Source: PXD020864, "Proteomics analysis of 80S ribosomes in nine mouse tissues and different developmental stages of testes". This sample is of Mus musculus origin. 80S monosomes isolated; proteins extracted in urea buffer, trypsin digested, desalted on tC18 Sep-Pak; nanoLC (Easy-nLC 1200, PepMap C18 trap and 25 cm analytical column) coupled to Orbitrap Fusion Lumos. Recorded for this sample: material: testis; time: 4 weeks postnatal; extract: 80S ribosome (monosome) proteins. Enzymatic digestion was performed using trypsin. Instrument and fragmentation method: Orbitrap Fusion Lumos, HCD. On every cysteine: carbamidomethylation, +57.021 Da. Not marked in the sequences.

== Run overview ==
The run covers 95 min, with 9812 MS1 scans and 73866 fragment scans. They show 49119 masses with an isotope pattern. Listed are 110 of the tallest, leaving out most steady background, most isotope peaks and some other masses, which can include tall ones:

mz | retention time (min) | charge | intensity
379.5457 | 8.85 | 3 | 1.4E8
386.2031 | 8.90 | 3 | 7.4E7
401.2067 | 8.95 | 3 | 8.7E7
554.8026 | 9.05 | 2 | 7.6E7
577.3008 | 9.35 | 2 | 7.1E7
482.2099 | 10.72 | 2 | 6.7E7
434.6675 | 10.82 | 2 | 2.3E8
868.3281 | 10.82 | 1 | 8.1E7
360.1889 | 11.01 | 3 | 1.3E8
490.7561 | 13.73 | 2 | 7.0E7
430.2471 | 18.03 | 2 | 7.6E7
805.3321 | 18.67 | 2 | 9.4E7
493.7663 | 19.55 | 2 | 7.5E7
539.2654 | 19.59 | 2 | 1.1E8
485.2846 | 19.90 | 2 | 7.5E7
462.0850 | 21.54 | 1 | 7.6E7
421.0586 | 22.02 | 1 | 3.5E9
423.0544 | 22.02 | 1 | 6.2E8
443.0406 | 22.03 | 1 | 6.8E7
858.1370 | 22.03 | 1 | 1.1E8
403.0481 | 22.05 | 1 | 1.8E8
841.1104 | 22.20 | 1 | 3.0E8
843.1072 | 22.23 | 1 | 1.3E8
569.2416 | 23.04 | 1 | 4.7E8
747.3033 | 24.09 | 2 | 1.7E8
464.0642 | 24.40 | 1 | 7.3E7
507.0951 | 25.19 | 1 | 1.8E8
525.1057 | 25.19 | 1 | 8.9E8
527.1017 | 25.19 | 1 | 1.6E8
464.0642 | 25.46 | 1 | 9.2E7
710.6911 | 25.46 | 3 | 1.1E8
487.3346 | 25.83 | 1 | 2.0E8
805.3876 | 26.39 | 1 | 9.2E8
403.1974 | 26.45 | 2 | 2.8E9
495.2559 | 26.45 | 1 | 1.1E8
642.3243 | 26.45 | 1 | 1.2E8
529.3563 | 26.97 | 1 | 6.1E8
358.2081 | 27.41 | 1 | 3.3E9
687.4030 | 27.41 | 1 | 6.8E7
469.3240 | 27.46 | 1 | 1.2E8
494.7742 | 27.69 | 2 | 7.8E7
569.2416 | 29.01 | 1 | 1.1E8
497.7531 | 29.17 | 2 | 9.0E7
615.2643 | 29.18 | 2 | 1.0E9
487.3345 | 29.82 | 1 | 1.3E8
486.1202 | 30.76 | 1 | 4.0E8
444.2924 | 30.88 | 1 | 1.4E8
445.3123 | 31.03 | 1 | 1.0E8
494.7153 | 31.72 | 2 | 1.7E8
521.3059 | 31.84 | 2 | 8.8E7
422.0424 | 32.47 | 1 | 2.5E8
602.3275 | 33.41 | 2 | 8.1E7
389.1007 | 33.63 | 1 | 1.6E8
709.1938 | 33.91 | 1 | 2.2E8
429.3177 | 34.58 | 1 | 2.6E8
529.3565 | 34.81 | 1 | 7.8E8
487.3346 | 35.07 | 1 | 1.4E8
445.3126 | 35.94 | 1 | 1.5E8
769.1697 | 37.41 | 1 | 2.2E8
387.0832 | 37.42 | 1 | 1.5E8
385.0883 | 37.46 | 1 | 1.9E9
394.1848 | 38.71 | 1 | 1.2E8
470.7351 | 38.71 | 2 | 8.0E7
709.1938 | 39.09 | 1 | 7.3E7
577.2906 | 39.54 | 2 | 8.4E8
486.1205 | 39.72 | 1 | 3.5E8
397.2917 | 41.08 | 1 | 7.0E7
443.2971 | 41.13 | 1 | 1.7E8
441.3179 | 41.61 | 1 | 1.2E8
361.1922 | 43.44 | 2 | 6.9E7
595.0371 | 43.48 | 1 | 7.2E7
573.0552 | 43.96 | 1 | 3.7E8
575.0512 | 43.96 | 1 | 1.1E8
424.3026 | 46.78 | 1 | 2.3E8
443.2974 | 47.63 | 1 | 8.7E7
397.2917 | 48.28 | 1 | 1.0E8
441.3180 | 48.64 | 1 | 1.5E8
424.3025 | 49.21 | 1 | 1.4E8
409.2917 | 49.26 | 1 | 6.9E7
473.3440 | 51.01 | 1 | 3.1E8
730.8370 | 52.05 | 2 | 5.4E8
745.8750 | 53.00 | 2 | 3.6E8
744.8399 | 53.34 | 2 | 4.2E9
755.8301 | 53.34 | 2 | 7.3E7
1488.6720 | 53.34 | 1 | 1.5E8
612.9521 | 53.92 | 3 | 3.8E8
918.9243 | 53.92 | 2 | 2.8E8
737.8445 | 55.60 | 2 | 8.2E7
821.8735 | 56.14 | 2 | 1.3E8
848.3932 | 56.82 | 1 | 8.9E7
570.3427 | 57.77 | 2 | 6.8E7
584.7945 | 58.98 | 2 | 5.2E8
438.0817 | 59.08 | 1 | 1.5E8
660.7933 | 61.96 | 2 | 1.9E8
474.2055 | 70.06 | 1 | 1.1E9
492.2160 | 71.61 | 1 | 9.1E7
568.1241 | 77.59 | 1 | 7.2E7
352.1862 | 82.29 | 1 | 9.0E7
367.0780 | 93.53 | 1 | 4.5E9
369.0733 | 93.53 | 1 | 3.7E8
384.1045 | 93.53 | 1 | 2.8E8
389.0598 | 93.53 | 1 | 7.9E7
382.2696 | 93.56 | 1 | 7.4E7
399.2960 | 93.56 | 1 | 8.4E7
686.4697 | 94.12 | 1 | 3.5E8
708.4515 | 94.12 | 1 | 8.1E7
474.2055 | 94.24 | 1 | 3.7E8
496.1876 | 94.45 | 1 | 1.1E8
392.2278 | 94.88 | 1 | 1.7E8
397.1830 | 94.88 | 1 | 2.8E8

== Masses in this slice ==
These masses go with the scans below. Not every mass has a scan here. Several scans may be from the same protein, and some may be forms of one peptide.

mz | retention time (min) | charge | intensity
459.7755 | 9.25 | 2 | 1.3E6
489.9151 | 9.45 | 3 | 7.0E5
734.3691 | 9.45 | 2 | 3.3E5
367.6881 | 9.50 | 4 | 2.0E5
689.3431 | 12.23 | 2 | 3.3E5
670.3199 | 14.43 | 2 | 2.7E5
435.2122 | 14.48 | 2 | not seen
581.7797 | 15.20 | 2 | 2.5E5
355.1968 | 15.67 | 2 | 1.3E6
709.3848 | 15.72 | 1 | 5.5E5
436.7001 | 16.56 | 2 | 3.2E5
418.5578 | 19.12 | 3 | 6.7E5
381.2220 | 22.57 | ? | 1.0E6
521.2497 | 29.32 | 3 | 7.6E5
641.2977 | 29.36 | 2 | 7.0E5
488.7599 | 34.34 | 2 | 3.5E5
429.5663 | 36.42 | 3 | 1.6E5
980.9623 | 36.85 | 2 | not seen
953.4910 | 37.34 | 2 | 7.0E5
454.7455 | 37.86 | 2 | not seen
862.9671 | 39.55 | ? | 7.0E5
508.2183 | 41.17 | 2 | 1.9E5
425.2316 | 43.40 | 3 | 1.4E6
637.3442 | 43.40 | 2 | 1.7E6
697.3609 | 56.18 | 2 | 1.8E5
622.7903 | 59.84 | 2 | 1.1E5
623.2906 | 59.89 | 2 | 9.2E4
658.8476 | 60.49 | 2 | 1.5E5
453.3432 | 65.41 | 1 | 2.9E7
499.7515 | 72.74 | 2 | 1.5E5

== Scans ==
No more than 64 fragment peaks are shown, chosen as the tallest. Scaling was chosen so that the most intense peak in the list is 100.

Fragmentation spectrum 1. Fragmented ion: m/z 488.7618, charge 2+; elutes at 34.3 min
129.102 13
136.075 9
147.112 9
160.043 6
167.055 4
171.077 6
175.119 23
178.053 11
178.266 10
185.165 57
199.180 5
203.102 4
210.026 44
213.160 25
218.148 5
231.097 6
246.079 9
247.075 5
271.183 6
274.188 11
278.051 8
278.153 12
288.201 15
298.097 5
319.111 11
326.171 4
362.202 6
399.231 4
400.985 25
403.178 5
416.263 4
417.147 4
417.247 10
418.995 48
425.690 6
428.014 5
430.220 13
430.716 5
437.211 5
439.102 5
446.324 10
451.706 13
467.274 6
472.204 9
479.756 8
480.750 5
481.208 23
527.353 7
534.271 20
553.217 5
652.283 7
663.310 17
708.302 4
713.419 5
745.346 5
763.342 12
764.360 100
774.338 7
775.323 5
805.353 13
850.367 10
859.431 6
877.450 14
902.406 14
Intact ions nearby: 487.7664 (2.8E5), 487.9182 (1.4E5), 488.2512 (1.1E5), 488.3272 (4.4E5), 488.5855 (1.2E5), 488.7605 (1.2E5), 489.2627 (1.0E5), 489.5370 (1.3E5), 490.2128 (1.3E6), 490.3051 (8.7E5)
Proposed sequence: VLTEMEVR, 0.99
Protein: Cation channel sperm-associated auxiliary subunit beta (Catsperb, A2RTF1)
Annotated peaks:
  175.119 y1
  274.188 y2
  534.271 y4
  663.310 y5
  764.360 y6
  877.450 y7
  213.160 b2
  859.431 y7-H2O
  430.220 y7-H2O 2+
  430.716 y7-NH3 2+
  185.165 a2
  479.756 precursor-H2O 2+

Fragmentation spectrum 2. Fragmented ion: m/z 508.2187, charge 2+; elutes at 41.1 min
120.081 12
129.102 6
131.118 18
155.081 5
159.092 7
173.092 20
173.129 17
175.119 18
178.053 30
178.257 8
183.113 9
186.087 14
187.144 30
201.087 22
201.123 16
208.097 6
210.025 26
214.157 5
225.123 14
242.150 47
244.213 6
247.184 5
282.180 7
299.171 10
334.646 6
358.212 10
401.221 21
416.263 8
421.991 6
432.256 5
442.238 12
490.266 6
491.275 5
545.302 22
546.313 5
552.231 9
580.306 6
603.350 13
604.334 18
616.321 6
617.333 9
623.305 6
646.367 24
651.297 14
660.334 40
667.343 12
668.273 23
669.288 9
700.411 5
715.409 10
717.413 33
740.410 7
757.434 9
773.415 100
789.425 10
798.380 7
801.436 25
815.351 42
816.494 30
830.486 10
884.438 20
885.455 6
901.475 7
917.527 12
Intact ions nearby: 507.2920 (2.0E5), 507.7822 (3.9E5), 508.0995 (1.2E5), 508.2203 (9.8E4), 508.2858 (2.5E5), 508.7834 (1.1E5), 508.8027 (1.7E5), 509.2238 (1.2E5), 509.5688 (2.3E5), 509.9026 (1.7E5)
Proposed sequence: AEFCGFER, 0.90
Protein: Cation channel sperm-associated auxiliary subunit beta (Catsperb, A2RTF1)
Annotated peaks:
  175.119 y1
  334.646 y5 2+
  815.351 y6
  201.087 b2
  173.092 a2
  120.081 immonium F
Likely interfering peptide: LQIDEQLR, charge 2, m/z 507.78; its peaks: b2 242.150, y3 416.263, y4 545.302, y5 660.334, y6 773.415, y7 901.475

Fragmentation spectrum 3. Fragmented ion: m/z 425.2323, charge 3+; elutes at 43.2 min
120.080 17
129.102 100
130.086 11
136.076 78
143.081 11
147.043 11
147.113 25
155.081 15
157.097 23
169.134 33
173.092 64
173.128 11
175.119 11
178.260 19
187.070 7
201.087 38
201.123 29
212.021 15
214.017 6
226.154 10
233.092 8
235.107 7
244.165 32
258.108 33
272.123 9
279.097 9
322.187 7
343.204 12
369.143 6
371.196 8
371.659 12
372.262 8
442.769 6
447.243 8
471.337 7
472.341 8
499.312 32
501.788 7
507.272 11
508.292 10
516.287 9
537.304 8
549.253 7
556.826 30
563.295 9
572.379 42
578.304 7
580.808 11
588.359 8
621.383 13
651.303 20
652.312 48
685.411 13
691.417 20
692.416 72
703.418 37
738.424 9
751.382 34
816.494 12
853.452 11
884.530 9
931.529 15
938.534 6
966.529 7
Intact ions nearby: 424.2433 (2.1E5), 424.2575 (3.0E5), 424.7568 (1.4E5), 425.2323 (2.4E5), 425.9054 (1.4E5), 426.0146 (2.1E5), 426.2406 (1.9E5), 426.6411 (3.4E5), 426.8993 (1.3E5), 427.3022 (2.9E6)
Proposed sequence: AEAADLMSLKPK, 0.99
Protein: Peroxiredoxin-like 2A (Prxl2a, Q9CYH2)
Annotated peaks:
  147.113 y1
  244.165 y2
  372.262 y3
  572.379 y5
  703.418 y6
  816.494 y7
  931.529 y8
  501.788 y9 2+
  537.304 y10 2+
  201.087 b2
  272.123 b3
  129.102 y1-H2O
  130.086 y1-NH3
  226.154 y2-H2O
  685.411 y6-H2O
  343.204 y6-H2O 2+
  173.092 a2
  258.108 int. AAD
  371.196 int. AADL

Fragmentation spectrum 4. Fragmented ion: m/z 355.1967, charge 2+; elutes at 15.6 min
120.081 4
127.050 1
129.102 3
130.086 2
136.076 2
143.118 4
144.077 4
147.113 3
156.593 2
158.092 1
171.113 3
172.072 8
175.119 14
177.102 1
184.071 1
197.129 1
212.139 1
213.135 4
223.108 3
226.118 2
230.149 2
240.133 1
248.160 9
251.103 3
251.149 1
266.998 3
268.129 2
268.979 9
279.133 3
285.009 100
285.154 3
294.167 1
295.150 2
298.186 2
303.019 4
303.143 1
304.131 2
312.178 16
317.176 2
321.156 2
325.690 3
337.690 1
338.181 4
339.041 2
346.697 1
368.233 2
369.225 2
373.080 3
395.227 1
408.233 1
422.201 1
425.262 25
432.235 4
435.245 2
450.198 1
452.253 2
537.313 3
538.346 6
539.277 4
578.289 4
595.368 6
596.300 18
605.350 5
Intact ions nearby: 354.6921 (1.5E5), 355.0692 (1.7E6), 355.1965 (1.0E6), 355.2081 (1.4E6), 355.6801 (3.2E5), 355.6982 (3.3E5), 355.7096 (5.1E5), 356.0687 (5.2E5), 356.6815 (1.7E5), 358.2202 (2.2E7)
Proposed sequence: LGSGFTK, 0.99
Protein: Ly6/PLAUR domain containing 11 (Lypd11, A0A0U1RNJ8)
Annotated peaks:
  147.113 y1
  248.160 y2
  395.227 y3
  452.253 y4
  539.277 y5
  596.300 y6
  171.113 b2
  129.102 y1-H2O
  130.086 y1-NH3
  578.289 y6-H2O
  240.133 b3-H2O
  143.118 a2
  230.149 a3
  120.081 immonium F

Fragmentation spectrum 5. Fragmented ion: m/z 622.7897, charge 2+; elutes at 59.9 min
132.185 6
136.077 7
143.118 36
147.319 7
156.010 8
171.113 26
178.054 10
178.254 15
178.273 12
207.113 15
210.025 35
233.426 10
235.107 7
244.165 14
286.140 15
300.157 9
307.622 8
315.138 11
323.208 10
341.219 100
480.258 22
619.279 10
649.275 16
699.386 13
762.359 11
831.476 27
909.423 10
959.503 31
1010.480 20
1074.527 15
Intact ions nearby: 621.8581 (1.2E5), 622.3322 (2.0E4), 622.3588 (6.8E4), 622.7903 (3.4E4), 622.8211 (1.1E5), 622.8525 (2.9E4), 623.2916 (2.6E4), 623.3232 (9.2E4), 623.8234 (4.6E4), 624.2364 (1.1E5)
Proposed sequence: SFTFLQDACR, 0.90
Protein: Cullin-9 (Cul9, Q80TT8)
Annotated peaks:
  649.275 y5
  762.359 y6
  909.423 y7
  1010.480 y8
  235.107 b2
  207.113 a2
Likely interfering peptide: GLDPYNMLPPK, charge 2, m/z 622.82; its peaks: b2 171.113, y2 244.165, b3 286.140, y3 341.219, y6 699.386, y8 959.503, y9 1074.527

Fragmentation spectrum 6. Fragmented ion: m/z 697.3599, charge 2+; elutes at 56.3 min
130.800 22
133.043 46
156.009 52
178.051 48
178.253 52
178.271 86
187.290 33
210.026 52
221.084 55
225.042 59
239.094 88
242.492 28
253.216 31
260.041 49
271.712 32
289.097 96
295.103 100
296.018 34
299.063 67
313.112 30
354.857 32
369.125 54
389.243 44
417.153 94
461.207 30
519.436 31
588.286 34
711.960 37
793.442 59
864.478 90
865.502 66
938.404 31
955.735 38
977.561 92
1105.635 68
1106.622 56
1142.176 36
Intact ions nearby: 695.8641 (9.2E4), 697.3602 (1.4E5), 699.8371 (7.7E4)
Proposed sequence: CQQLAAYGILEK, 0.90
Protein: COP9 signalosome complex subunit 4 (Cops4, O88544)
Annotated peaks:
  793.442 y7
  864.478 y8
  977.561 y9
  289.097 b2
  417.153 b3
  133.043 a1

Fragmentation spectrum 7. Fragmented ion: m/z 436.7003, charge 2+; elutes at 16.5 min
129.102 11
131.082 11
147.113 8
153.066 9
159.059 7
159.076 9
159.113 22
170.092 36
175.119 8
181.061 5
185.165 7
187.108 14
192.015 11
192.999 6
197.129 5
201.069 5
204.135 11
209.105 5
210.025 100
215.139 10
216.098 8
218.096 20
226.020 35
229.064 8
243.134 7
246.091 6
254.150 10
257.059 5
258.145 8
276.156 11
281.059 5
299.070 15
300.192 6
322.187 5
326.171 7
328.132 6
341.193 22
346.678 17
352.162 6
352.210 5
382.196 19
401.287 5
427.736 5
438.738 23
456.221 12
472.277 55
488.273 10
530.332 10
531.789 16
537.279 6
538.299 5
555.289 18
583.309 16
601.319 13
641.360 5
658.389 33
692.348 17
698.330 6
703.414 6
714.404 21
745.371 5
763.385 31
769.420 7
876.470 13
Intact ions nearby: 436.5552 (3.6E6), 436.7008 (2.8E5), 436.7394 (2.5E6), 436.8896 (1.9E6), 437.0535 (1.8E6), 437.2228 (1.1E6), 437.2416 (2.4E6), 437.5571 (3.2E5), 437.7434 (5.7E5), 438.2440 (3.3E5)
Proposed sequence: SSCSYLR, 0.90
Protein: Cation channel sperm-associated auxiliary subunit beta (Catsperb, A2RTF1)
Annotated peaks:
  175.119 y1
  538.299 y4
  698.330 y5

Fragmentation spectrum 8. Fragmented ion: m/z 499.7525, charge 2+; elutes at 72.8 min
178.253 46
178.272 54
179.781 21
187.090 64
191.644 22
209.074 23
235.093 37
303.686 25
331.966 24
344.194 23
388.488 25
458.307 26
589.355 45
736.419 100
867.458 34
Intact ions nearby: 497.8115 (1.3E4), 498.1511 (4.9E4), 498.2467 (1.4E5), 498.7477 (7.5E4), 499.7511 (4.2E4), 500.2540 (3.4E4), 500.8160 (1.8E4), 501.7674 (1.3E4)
Proposed sequence: MMFMGLIR, 0.99
Protein: Peroxiredoxin-like 2A (Prxl2a, Q9CYH2)
Annotated peaks:
  458.307 y4
  589.355 y5
  736.419 y6
  867.458 y7
  235.093 a2

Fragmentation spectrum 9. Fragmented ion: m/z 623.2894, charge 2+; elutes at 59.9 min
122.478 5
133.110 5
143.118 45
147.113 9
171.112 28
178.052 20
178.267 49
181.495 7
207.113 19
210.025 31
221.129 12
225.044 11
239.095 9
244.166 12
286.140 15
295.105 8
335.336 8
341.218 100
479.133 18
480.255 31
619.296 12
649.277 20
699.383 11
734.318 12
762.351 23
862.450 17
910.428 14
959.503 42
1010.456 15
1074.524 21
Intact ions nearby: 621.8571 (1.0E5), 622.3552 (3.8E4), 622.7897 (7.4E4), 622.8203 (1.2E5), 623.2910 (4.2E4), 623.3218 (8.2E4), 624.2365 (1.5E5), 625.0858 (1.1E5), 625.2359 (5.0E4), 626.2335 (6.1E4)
Proposed sequence: SFTFLQDACR as its M+1 isotope, 0.70; or something unlisted, 0.30
Protein: Cullin-9 (Cul9, Q80TT8), if the peptide is right
Annotated peaks:
  649.277 y5
  762.351 y6
  1010.456 y8
  910.428 b8
  207.113 a2

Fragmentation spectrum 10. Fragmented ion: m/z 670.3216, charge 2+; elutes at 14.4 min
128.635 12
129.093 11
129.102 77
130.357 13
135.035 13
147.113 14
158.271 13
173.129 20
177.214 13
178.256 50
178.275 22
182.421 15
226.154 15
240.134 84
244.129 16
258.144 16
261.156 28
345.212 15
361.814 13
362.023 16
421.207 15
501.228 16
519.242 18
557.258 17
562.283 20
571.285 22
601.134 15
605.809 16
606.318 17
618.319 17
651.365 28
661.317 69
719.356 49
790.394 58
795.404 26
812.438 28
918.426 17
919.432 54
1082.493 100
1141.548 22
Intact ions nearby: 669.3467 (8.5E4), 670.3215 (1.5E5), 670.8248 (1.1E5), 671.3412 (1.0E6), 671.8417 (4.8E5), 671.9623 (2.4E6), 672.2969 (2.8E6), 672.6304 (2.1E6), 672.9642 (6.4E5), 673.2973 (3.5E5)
Proposed sequence: EKYEATVEENK, 0.99
Protein: c-Myc-binding protein (Mycbp, Q9EQS3)
Annotated peaks:
  147.113 y1
  261.156 y2
  519.242 y4
  618.319 y5
  719.356 y6
  790.394 y7
  919.432 y8
  1082.493 y9
  605.809 y10 2+
  258.144 b2
  421.207 b3
  129.102 y1-H2O
  244.129 y2-NH3
  501.228 y4-H2O
  240.134 b2-H2O
  661.317 precursor-H2O 2+

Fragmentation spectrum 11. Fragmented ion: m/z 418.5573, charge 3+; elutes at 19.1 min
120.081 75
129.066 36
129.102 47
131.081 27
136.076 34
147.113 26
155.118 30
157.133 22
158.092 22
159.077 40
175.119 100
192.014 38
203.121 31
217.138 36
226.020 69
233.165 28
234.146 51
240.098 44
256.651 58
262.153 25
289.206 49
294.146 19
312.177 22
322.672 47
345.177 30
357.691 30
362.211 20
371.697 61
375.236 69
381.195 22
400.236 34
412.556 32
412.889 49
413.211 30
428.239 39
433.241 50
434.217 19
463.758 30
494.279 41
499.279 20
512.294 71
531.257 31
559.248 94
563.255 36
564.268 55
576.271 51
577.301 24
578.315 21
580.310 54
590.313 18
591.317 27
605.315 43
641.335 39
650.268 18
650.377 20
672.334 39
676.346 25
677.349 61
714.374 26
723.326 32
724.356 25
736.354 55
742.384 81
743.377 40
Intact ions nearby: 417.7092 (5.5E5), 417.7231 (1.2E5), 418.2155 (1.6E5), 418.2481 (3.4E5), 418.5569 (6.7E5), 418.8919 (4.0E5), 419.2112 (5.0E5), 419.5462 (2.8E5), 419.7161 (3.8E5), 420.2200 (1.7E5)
Proposed sequence: QQAALTEHLSR, 0.99
Protein: Leucine-rich repeat-containing protein 46 (Lrrc46, Q9DAP0)
Annotated peaks:
  175.119 y1
  262.153 y2
  375.236 y3
  512.294 y4
  256.651 y4 2+
  641.335 y5
  371.697 y6 2+
  428.239 y7 2+
  463.758 y8 2+
  499.279 y9 2+
  742.384 b7
  158.092 y1-NH3
  240.098 b2-NH3
  381.195 b4-H2O
  494.279 b5-H2O
  724.356 b7-H2O
  412.556 precursor-H2O 3+
  412.889 precursor-NH3 3+

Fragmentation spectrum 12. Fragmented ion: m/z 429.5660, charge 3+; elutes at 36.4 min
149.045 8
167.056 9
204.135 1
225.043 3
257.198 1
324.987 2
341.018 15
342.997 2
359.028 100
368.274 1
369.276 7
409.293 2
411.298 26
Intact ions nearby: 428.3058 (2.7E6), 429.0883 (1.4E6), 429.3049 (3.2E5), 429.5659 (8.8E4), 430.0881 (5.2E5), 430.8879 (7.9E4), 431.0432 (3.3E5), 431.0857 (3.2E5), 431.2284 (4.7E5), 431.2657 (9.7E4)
Proposed sequence: LLGHGNSGSIFGK, 0.60; or something unlisted, 0.40
Protein: Cation channel sperm-associated auxiliary subunit beta (Catsperb, A2RTF1), if the peptide is right
Annotated peaks:
  204.135 y2

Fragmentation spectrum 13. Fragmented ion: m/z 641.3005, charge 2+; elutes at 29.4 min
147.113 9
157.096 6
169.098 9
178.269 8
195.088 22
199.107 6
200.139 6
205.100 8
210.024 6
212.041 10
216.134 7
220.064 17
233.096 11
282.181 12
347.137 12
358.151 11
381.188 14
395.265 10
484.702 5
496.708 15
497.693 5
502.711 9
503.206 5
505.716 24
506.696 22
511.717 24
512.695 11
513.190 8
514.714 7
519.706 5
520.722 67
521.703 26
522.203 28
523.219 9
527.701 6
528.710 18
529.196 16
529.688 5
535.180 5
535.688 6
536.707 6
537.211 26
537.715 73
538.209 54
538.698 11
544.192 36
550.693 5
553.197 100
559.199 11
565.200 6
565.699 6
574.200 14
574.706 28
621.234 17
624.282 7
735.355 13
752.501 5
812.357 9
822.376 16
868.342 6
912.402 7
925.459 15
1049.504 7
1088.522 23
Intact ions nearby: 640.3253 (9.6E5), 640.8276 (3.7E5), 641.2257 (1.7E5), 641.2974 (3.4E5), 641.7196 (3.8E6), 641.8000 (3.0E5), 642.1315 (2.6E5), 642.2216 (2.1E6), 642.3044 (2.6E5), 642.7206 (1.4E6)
Proposed sequence: TMNISPEQPQH, 0.90
Protein: SEC23-interacting protein (Sec23ip, Q6NZC7)
Annotated peaks:
  381.188 y3
  822.376 y7
  1049.504 y9
  233.096 b2
  347.137 b3
  205.100 a2

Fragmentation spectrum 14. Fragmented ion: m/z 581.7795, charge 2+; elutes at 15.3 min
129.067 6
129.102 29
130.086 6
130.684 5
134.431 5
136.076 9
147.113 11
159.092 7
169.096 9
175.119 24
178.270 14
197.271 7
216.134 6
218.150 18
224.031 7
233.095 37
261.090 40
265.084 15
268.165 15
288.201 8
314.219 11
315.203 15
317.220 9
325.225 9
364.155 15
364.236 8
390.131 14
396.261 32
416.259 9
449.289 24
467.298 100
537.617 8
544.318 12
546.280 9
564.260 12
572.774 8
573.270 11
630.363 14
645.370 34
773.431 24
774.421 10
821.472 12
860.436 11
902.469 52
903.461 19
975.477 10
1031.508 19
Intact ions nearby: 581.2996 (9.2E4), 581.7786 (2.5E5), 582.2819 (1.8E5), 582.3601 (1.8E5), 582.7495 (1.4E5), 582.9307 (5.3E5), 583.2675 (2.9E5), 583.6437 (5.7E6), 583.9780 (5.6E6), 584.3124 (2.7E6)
Proposed sequence: MEEQTQQIR, 0.99
Protein: Apolipoprotein E (Apoe, P08226)
Annotated peaks:
  175.119 y1
  288.201 y2
  416.259 y3
  544.318 y4
  645.370 y5
  773.431 y6
  902.469 y7
  1031.508 y8
  261.090 b2
  390.131 b3
  233.095 a2
  572.774 precursor-H2O 2+
  573.270 precursor-NH3 2+

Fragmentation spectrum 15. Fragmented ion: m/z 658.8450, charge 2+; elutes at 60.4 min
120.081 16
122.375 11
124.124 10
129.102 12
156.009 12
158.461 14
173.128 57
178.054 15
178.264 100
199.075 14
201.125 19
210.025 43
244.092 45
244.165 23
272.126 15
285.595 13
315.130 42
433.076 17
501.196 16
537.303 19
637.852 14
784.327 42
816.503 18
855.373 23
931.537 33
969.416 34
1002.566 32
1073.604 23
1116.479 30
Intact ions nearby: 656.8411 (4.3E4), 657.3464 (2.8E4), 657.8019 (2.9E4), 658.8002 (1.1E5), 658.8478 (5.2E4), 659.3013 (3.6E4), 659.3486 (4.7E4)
Proposed sequence: [Carbamyl]-AEAADLMSLKPK, 0.30; or something unlisted, 0.70
Protein: Peroxiredoxin-like 2A (Prxl2a, Q9CYH2), if the peptide is right
Annotated peaks:
  244.165 y2
  816.503 y7
  931.537 y8
  1002.566 y9
  1073.604 y10
  537.303 y10 2+
  244.092 b2
  315.130 b3
  501.196 b5
  129.102 y1-H2O
  272.126 int. EAA

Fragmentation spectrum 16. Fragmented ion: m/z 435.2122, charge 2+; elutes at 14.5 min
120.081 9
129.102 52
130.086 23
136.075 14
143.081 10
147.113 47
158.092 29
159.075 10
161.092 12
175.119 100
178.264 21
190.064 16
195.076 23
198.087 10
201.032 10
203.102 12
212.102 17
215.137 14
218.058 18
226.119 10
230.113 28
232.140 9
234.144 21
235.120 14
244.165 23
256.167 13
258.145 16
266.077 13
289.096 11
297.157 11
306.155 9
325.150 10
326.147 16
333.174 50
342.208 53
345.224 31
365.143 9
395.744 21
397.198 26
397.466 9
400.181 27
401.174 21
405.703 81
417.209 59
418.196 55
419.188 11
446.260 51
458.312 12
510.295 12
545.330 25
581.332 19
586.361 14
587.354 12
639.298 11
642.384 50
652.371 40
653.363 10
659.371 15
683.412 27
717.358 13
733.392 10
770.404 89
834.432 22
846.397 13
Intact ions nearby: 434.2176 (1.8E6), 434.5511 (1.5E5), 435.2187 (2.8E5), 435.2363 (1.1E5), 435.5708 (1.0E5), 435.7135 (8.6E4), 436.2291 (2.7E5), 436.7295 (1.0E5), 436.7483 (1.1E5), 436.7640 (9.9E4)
Proposed sequence: GCAAIYSK, 0.90
Protein: Actin-like protein 7B (Actl7b, Q9QY83)
Annotated peaks:
  147.113 y1
  234.144 y2
  510.295 y4
  581.332 y5
  652.371 y6
  218.058 b2
  289.096 b3
  129.102 y1-H2O
  130.086 y1-NH3
  190.064 a2
  136.075 immonium Y

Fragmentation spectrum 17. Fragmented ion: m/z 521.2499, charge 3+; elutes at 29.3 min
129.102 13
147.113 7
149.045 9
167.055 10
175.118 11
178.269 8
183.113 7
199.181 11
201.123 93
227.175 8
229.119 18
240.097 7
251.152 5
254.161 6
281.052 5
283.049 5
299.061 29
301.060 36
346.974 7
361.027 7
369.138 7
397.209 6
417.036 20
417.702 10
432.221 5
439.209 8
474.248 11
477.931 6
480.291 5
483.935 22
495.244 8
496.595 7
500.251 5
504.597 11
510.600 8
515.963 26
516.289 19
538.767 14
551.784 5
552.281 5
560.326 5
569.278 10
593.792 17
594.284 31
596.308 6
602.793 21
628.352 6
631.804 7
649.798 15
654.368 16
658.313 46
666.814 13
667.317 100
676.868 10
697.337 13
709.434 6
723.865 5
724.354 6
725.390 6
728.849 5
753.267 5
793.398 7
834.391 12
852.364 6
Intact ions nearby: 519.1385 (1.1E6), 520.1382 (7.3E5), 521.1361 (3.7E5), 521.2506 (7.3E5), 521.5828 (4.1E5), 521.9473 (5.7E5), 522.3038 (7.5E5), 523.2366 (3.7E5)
Proposed sequence: DLEQELHQHQER, 0.99
Protein: Leucine-rich repeat-containing protein 46 (Lrrc46, Q9DAP0)
Annotated peaks:
  175.118 y1
  432.221 y3
  569.278 y4
  697.337 y5
  834.391 y6
  417.702 y6 2+
  474.248 y7 2+
  538.767 y8 2+
  602.793 y9 2+
  667.317 y10 2+
  723.865 y11 2+
  229.119 b2
  593.792 y9-H2O 2+
  594.284 y9-NH3 2+
  658.313 y10-H2O 2+
  201.123 a2
  251.152 int. LH

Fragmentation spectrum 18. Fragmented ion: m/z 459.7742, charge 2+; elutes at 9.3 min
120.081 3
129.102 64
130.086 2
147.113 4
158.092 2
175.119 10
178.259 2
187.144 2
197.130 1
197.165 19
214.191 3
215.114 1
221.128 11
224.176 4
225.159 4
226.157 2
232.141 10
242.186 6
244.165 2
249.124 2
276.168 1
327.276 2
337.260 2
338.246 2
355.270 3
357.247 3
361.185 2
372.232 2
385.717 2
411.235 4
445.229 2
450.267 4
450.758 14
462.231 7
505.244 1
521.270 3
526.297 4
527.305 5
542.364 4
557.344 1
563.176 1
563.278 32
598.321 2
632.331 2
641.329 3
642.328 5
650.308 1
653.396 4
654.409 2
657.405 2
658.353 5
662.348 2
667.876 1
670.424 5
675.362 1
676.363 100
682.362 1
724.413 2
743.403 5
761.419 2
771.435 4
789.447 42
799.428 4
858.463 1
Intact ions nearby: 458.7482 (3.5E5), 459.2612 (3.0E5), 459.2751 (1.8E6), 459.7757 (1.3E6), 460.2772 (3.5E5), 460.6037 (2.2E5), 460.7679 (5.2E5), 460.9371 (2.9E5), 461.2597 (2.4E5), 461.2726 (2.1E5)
Proposed sequence: KILTTEGR as its M+1 isotope, 0.90
Annotated peaks:
  175.119 y1
  232.141 y2
  361.185 y3
  462.231 y4
  563.278 y5
  676.363 y6
  789.447 y7
  242.186 b2
  355.270 b3
  158.092 y1-NH3
  215.114 y2-NH3
  658.353 y6-H2O
  771.435 y7-H2O
  224.176 b2-H2O
  225.159 b2-NH3
  337.260 b3-H2O
  338.246 b3-NH3
  214.191 a2
  327.276 a3
  450.267 precursor-H2O 2+
  450.758 precursor-NH3 2+
  445.229 int. LTTE

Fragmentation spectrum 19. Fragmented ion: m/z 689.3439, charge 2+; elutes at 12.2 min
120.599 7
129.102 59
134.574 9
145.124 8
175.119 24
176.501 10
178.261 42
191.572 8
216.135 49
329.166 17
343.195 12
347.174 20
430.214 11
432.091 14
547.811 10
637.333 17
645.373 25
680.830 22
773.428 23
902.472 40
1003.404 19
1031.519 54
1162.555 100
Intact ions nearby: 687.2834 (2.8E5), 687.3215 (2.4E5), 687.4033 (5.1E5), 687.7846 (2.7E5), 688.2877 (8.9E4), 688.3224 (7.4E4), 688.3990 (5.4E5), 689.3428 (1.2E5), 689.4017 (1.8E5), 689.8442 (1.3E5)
Against scan 14, this peptide measures about 215.13 Da heavier. Shared peaks include scan 14's y1, y5, y6, y7 and y8.
Proposed sequence: SKMEEQTQQIR, 0.99
Protein: Apolipoprotein E (Apoe, P08226)
Annotated peaks:
  175.119 y1
  645.373 y5
  773.428 y6
  902.472 y7
  1031.519 y8
  1162.555 y9
  216.135 b2
  347.174 b3
  329.166 b3-H2O
  680.830 precursor-NH3 2+

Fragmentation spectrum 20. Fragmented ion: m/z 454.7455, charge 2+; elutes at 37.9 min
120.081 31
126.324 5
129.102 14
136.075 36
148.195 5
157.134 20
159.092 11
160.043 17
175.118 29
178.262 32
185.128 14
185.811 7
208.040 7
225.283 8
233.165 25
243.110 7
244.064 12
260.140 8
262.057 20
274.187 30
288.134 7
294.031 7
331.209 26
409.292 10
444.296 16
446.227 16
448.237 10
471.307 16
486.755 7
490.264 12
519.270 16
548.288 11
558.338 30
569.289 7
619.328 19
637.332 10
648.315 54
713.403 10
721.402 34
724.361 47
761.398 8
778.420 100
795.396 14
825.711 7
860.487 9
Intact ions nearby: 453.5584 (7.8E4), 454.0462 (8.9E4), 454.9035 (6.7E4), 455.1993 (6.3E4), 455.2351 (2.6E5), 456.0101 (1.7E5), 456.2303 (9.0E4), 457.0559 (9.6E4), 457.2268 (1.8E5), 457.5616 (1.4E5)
Proposed sequence: LASFTDVR, 0.99
Protein: Dynein axonemal intermediate chain 4 (Dnai4, E9PYY5)
Annotated peaks:
  175.118 y1
  274.187 y2
  490.264 y4
  637.332 y5
  724.361 y6
  795.396 y7
  185.128 b2
  157.134 a2
  446.227 precursor-NH3 2+
  120.081 immonium F
Likely interfering peptide: MGYNIGVR, charge 2, m/z 455.23; its peaks: y3 331.209, y5 558.338, y6 721.402, y7 778.420

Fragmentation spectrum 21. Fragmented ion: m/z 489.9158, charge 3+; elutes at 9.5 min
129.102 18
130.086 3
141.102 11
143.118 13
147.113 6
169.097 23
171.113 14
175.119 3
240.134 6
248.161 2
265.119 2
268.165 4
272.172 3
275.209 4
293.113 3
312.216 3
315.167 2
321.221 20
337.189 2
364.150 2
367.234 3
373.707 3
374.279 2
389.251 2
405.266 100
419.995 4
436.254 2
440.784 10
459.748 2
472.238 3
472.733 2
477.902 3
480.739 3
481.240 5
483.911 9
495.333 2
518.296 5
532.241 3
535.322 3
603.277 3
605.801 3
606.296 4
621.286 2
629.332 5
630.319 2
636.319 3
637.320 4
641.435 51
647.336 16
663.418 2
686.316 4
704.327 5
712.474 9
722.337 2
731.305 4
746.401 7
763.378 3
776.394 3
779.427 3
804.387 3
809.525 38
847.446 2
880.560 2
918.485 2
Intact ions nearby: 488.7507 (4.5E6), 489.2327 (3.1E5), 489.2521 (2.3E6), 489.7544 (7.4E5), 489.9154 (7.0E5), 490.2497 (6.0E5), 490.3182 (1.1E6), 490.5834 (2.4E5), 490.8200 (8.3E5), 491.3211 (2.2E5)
Compared with scan 10, this peptide measures about 128.10 Da heavier. The peaks in common include scan 10's y1. Shifted by that mass: that scan's y2 to 389.251 (y3 here), y4 to 647.336 (y5 here), y5 to 746.401 (y6 here), y6 to 847.446 (y7 here), y7 to 918.485 (y8 here).
Proposed sequence: EKYEATVEENKK, 0.99
Protein: c-Myc-binding protein (Mycbp, Q9EQS3)
Annotated peaks:
  147.113 y1
  275.209 y2
  389.251 y3
  518.296 y4
  647.336 y5
  746.401 y6
  373.707 y6 2+
  847.446 y7
  918.485 y8
  459.748 y8 2+
  605.801 y10 2+
  621.286 b5
  722.337 b6
  129.102 y1-H2O
  130.086 y1-NH3
  629.332 y5-H2O
  630.319 y5-NH3
  315.167 y5-H2O 2+
  240.134 b2-H2O
  532.241 b4-H2O
  603.277 b5-H2O
  704.327 b6-H2O
  804.387 b7-NH3
  483.911 precursor-H2O 3+

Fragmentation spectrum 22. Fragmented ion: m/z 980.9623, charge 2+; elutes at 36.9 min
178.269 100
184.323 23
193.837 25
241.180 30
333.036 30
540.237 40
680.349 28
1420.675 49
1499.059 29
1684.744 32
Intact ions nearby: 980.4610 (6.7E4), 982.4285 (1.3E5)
Proposed sequence: DSSHLMNGPISQTTSQTR as its M+1 isotope, 0.60; or something unlisted, 0.40
Protein: La-related protein 4B (Larp4b, Q6A0A2), if the peptide is right
Annotated peaks:
  1420.675 y13
  540.237 b5
  1684.744 b16

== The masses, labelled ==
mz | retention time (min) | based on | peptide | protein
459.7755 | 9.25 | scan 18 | KILTTEGR as its M+1 isotope | -
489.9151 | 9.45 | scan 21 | EKYEATVEENKK | Mycbp
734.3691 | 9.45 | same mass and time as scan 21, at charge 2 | EKYEATVEENKK | Mycbp
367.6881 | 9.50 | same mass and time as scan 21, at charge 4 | EKYEATVEENKK | Mycbp
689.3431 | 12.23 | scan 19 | SKMEEQTQQIR | Apoe
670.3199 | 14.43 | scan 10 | EKYEATVEENK | Mycbp
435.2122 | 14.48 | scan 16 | GCAAIYSK | Actl7b
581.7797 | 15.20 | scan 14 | MEEQTQQIR | Apoe
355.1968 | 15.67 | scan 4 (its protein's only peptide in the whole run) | LGSGFTK | Lypd11 (rests on one peptide)
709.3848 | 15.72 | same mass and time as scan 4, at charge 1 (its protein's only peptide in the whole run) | LGSGFTK | Lypd11 (rests on one peptide)
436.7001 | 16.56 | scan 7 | SSCSYLR | Catsperb
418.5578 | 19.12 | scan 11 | QQAALTEHLSR | Lrrc46
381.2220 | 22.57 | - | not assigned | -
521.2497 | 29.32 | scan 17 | DLEQELHQHQER | Lrrc46
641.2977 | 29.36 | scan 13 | TMNISPEQPQH | Sec23ip
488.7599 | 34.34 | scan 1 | VLTEMEVR | Catsperb
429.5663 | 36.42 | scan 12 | LLGHGNSGSIFGK (uncertain) | Catsperb, if the peptide is right
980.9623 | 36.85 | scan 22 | DSSHLMNGPISQTTSQTR as its M+1 isotope (uncertain) | Larp4b, if the peptide is right
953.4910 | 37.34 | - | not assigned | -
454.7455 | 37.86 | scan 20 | LASFTDVR | Dnai4
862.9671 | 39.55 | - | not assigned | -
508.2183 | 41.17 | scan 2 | AEFCGFER | Catsperb
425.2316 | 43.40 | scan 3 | AEAADLMSLKPK | Prxl2a
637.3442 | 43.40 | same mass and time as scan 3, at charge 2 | AEAADLMSLKPK | Prxl2a
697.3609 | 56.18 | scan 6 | CQQLAAYGILEK | Cops4
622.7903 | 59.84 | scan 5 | SFTFLQDACR | Cul9
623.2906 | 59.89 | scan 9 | SFTFLQDACR as its M+1 isotope (uncertain) | Cul9, if the peptide is right
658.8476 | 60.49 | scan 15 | [Carbamyl]-AEAADLMSLKPK (only a guess) | Prxl2a, if the peptide is right
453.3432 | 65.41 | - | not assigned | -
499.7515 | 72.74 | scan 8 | MMFMGLIR | Prxl2a

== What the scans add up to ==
- Scans 1, 2 and 7: 3 peptides of Cation channel sperm-associated auxiliary subunit beta (Catsperb, A2RTF1). These scans cover residues 166-173, 281-288 and 829-835 of its 1109 residues. Scan 12 may belong here too.
- Scans 3 and 8: 2 peptides of Peroxiredoxin-like 2A (Prxl2a, Q9CYH2). These scans cover residues 79-90 and 137-144 of its 218 residues. Scan 15 may belong here too.
- Scans 10 and 21: 2 peptides of c-Myc-binding protein (Mycbp, Q9EQS3). These scans cover residues 74-85 of its 103 residues.
- Scans 11 and 17: 2 peptides of Leucine-rich repeat-containing protein 46 (Lrrc46, Q9DAP0). These scans cover residues 208-219 and 221-231 of its 323 residues.
- Scans 14 and 19: 2 peptides of Apolipoprotein E (Apoe, P08226). These scans cover residues 251-261 of its 311 residues.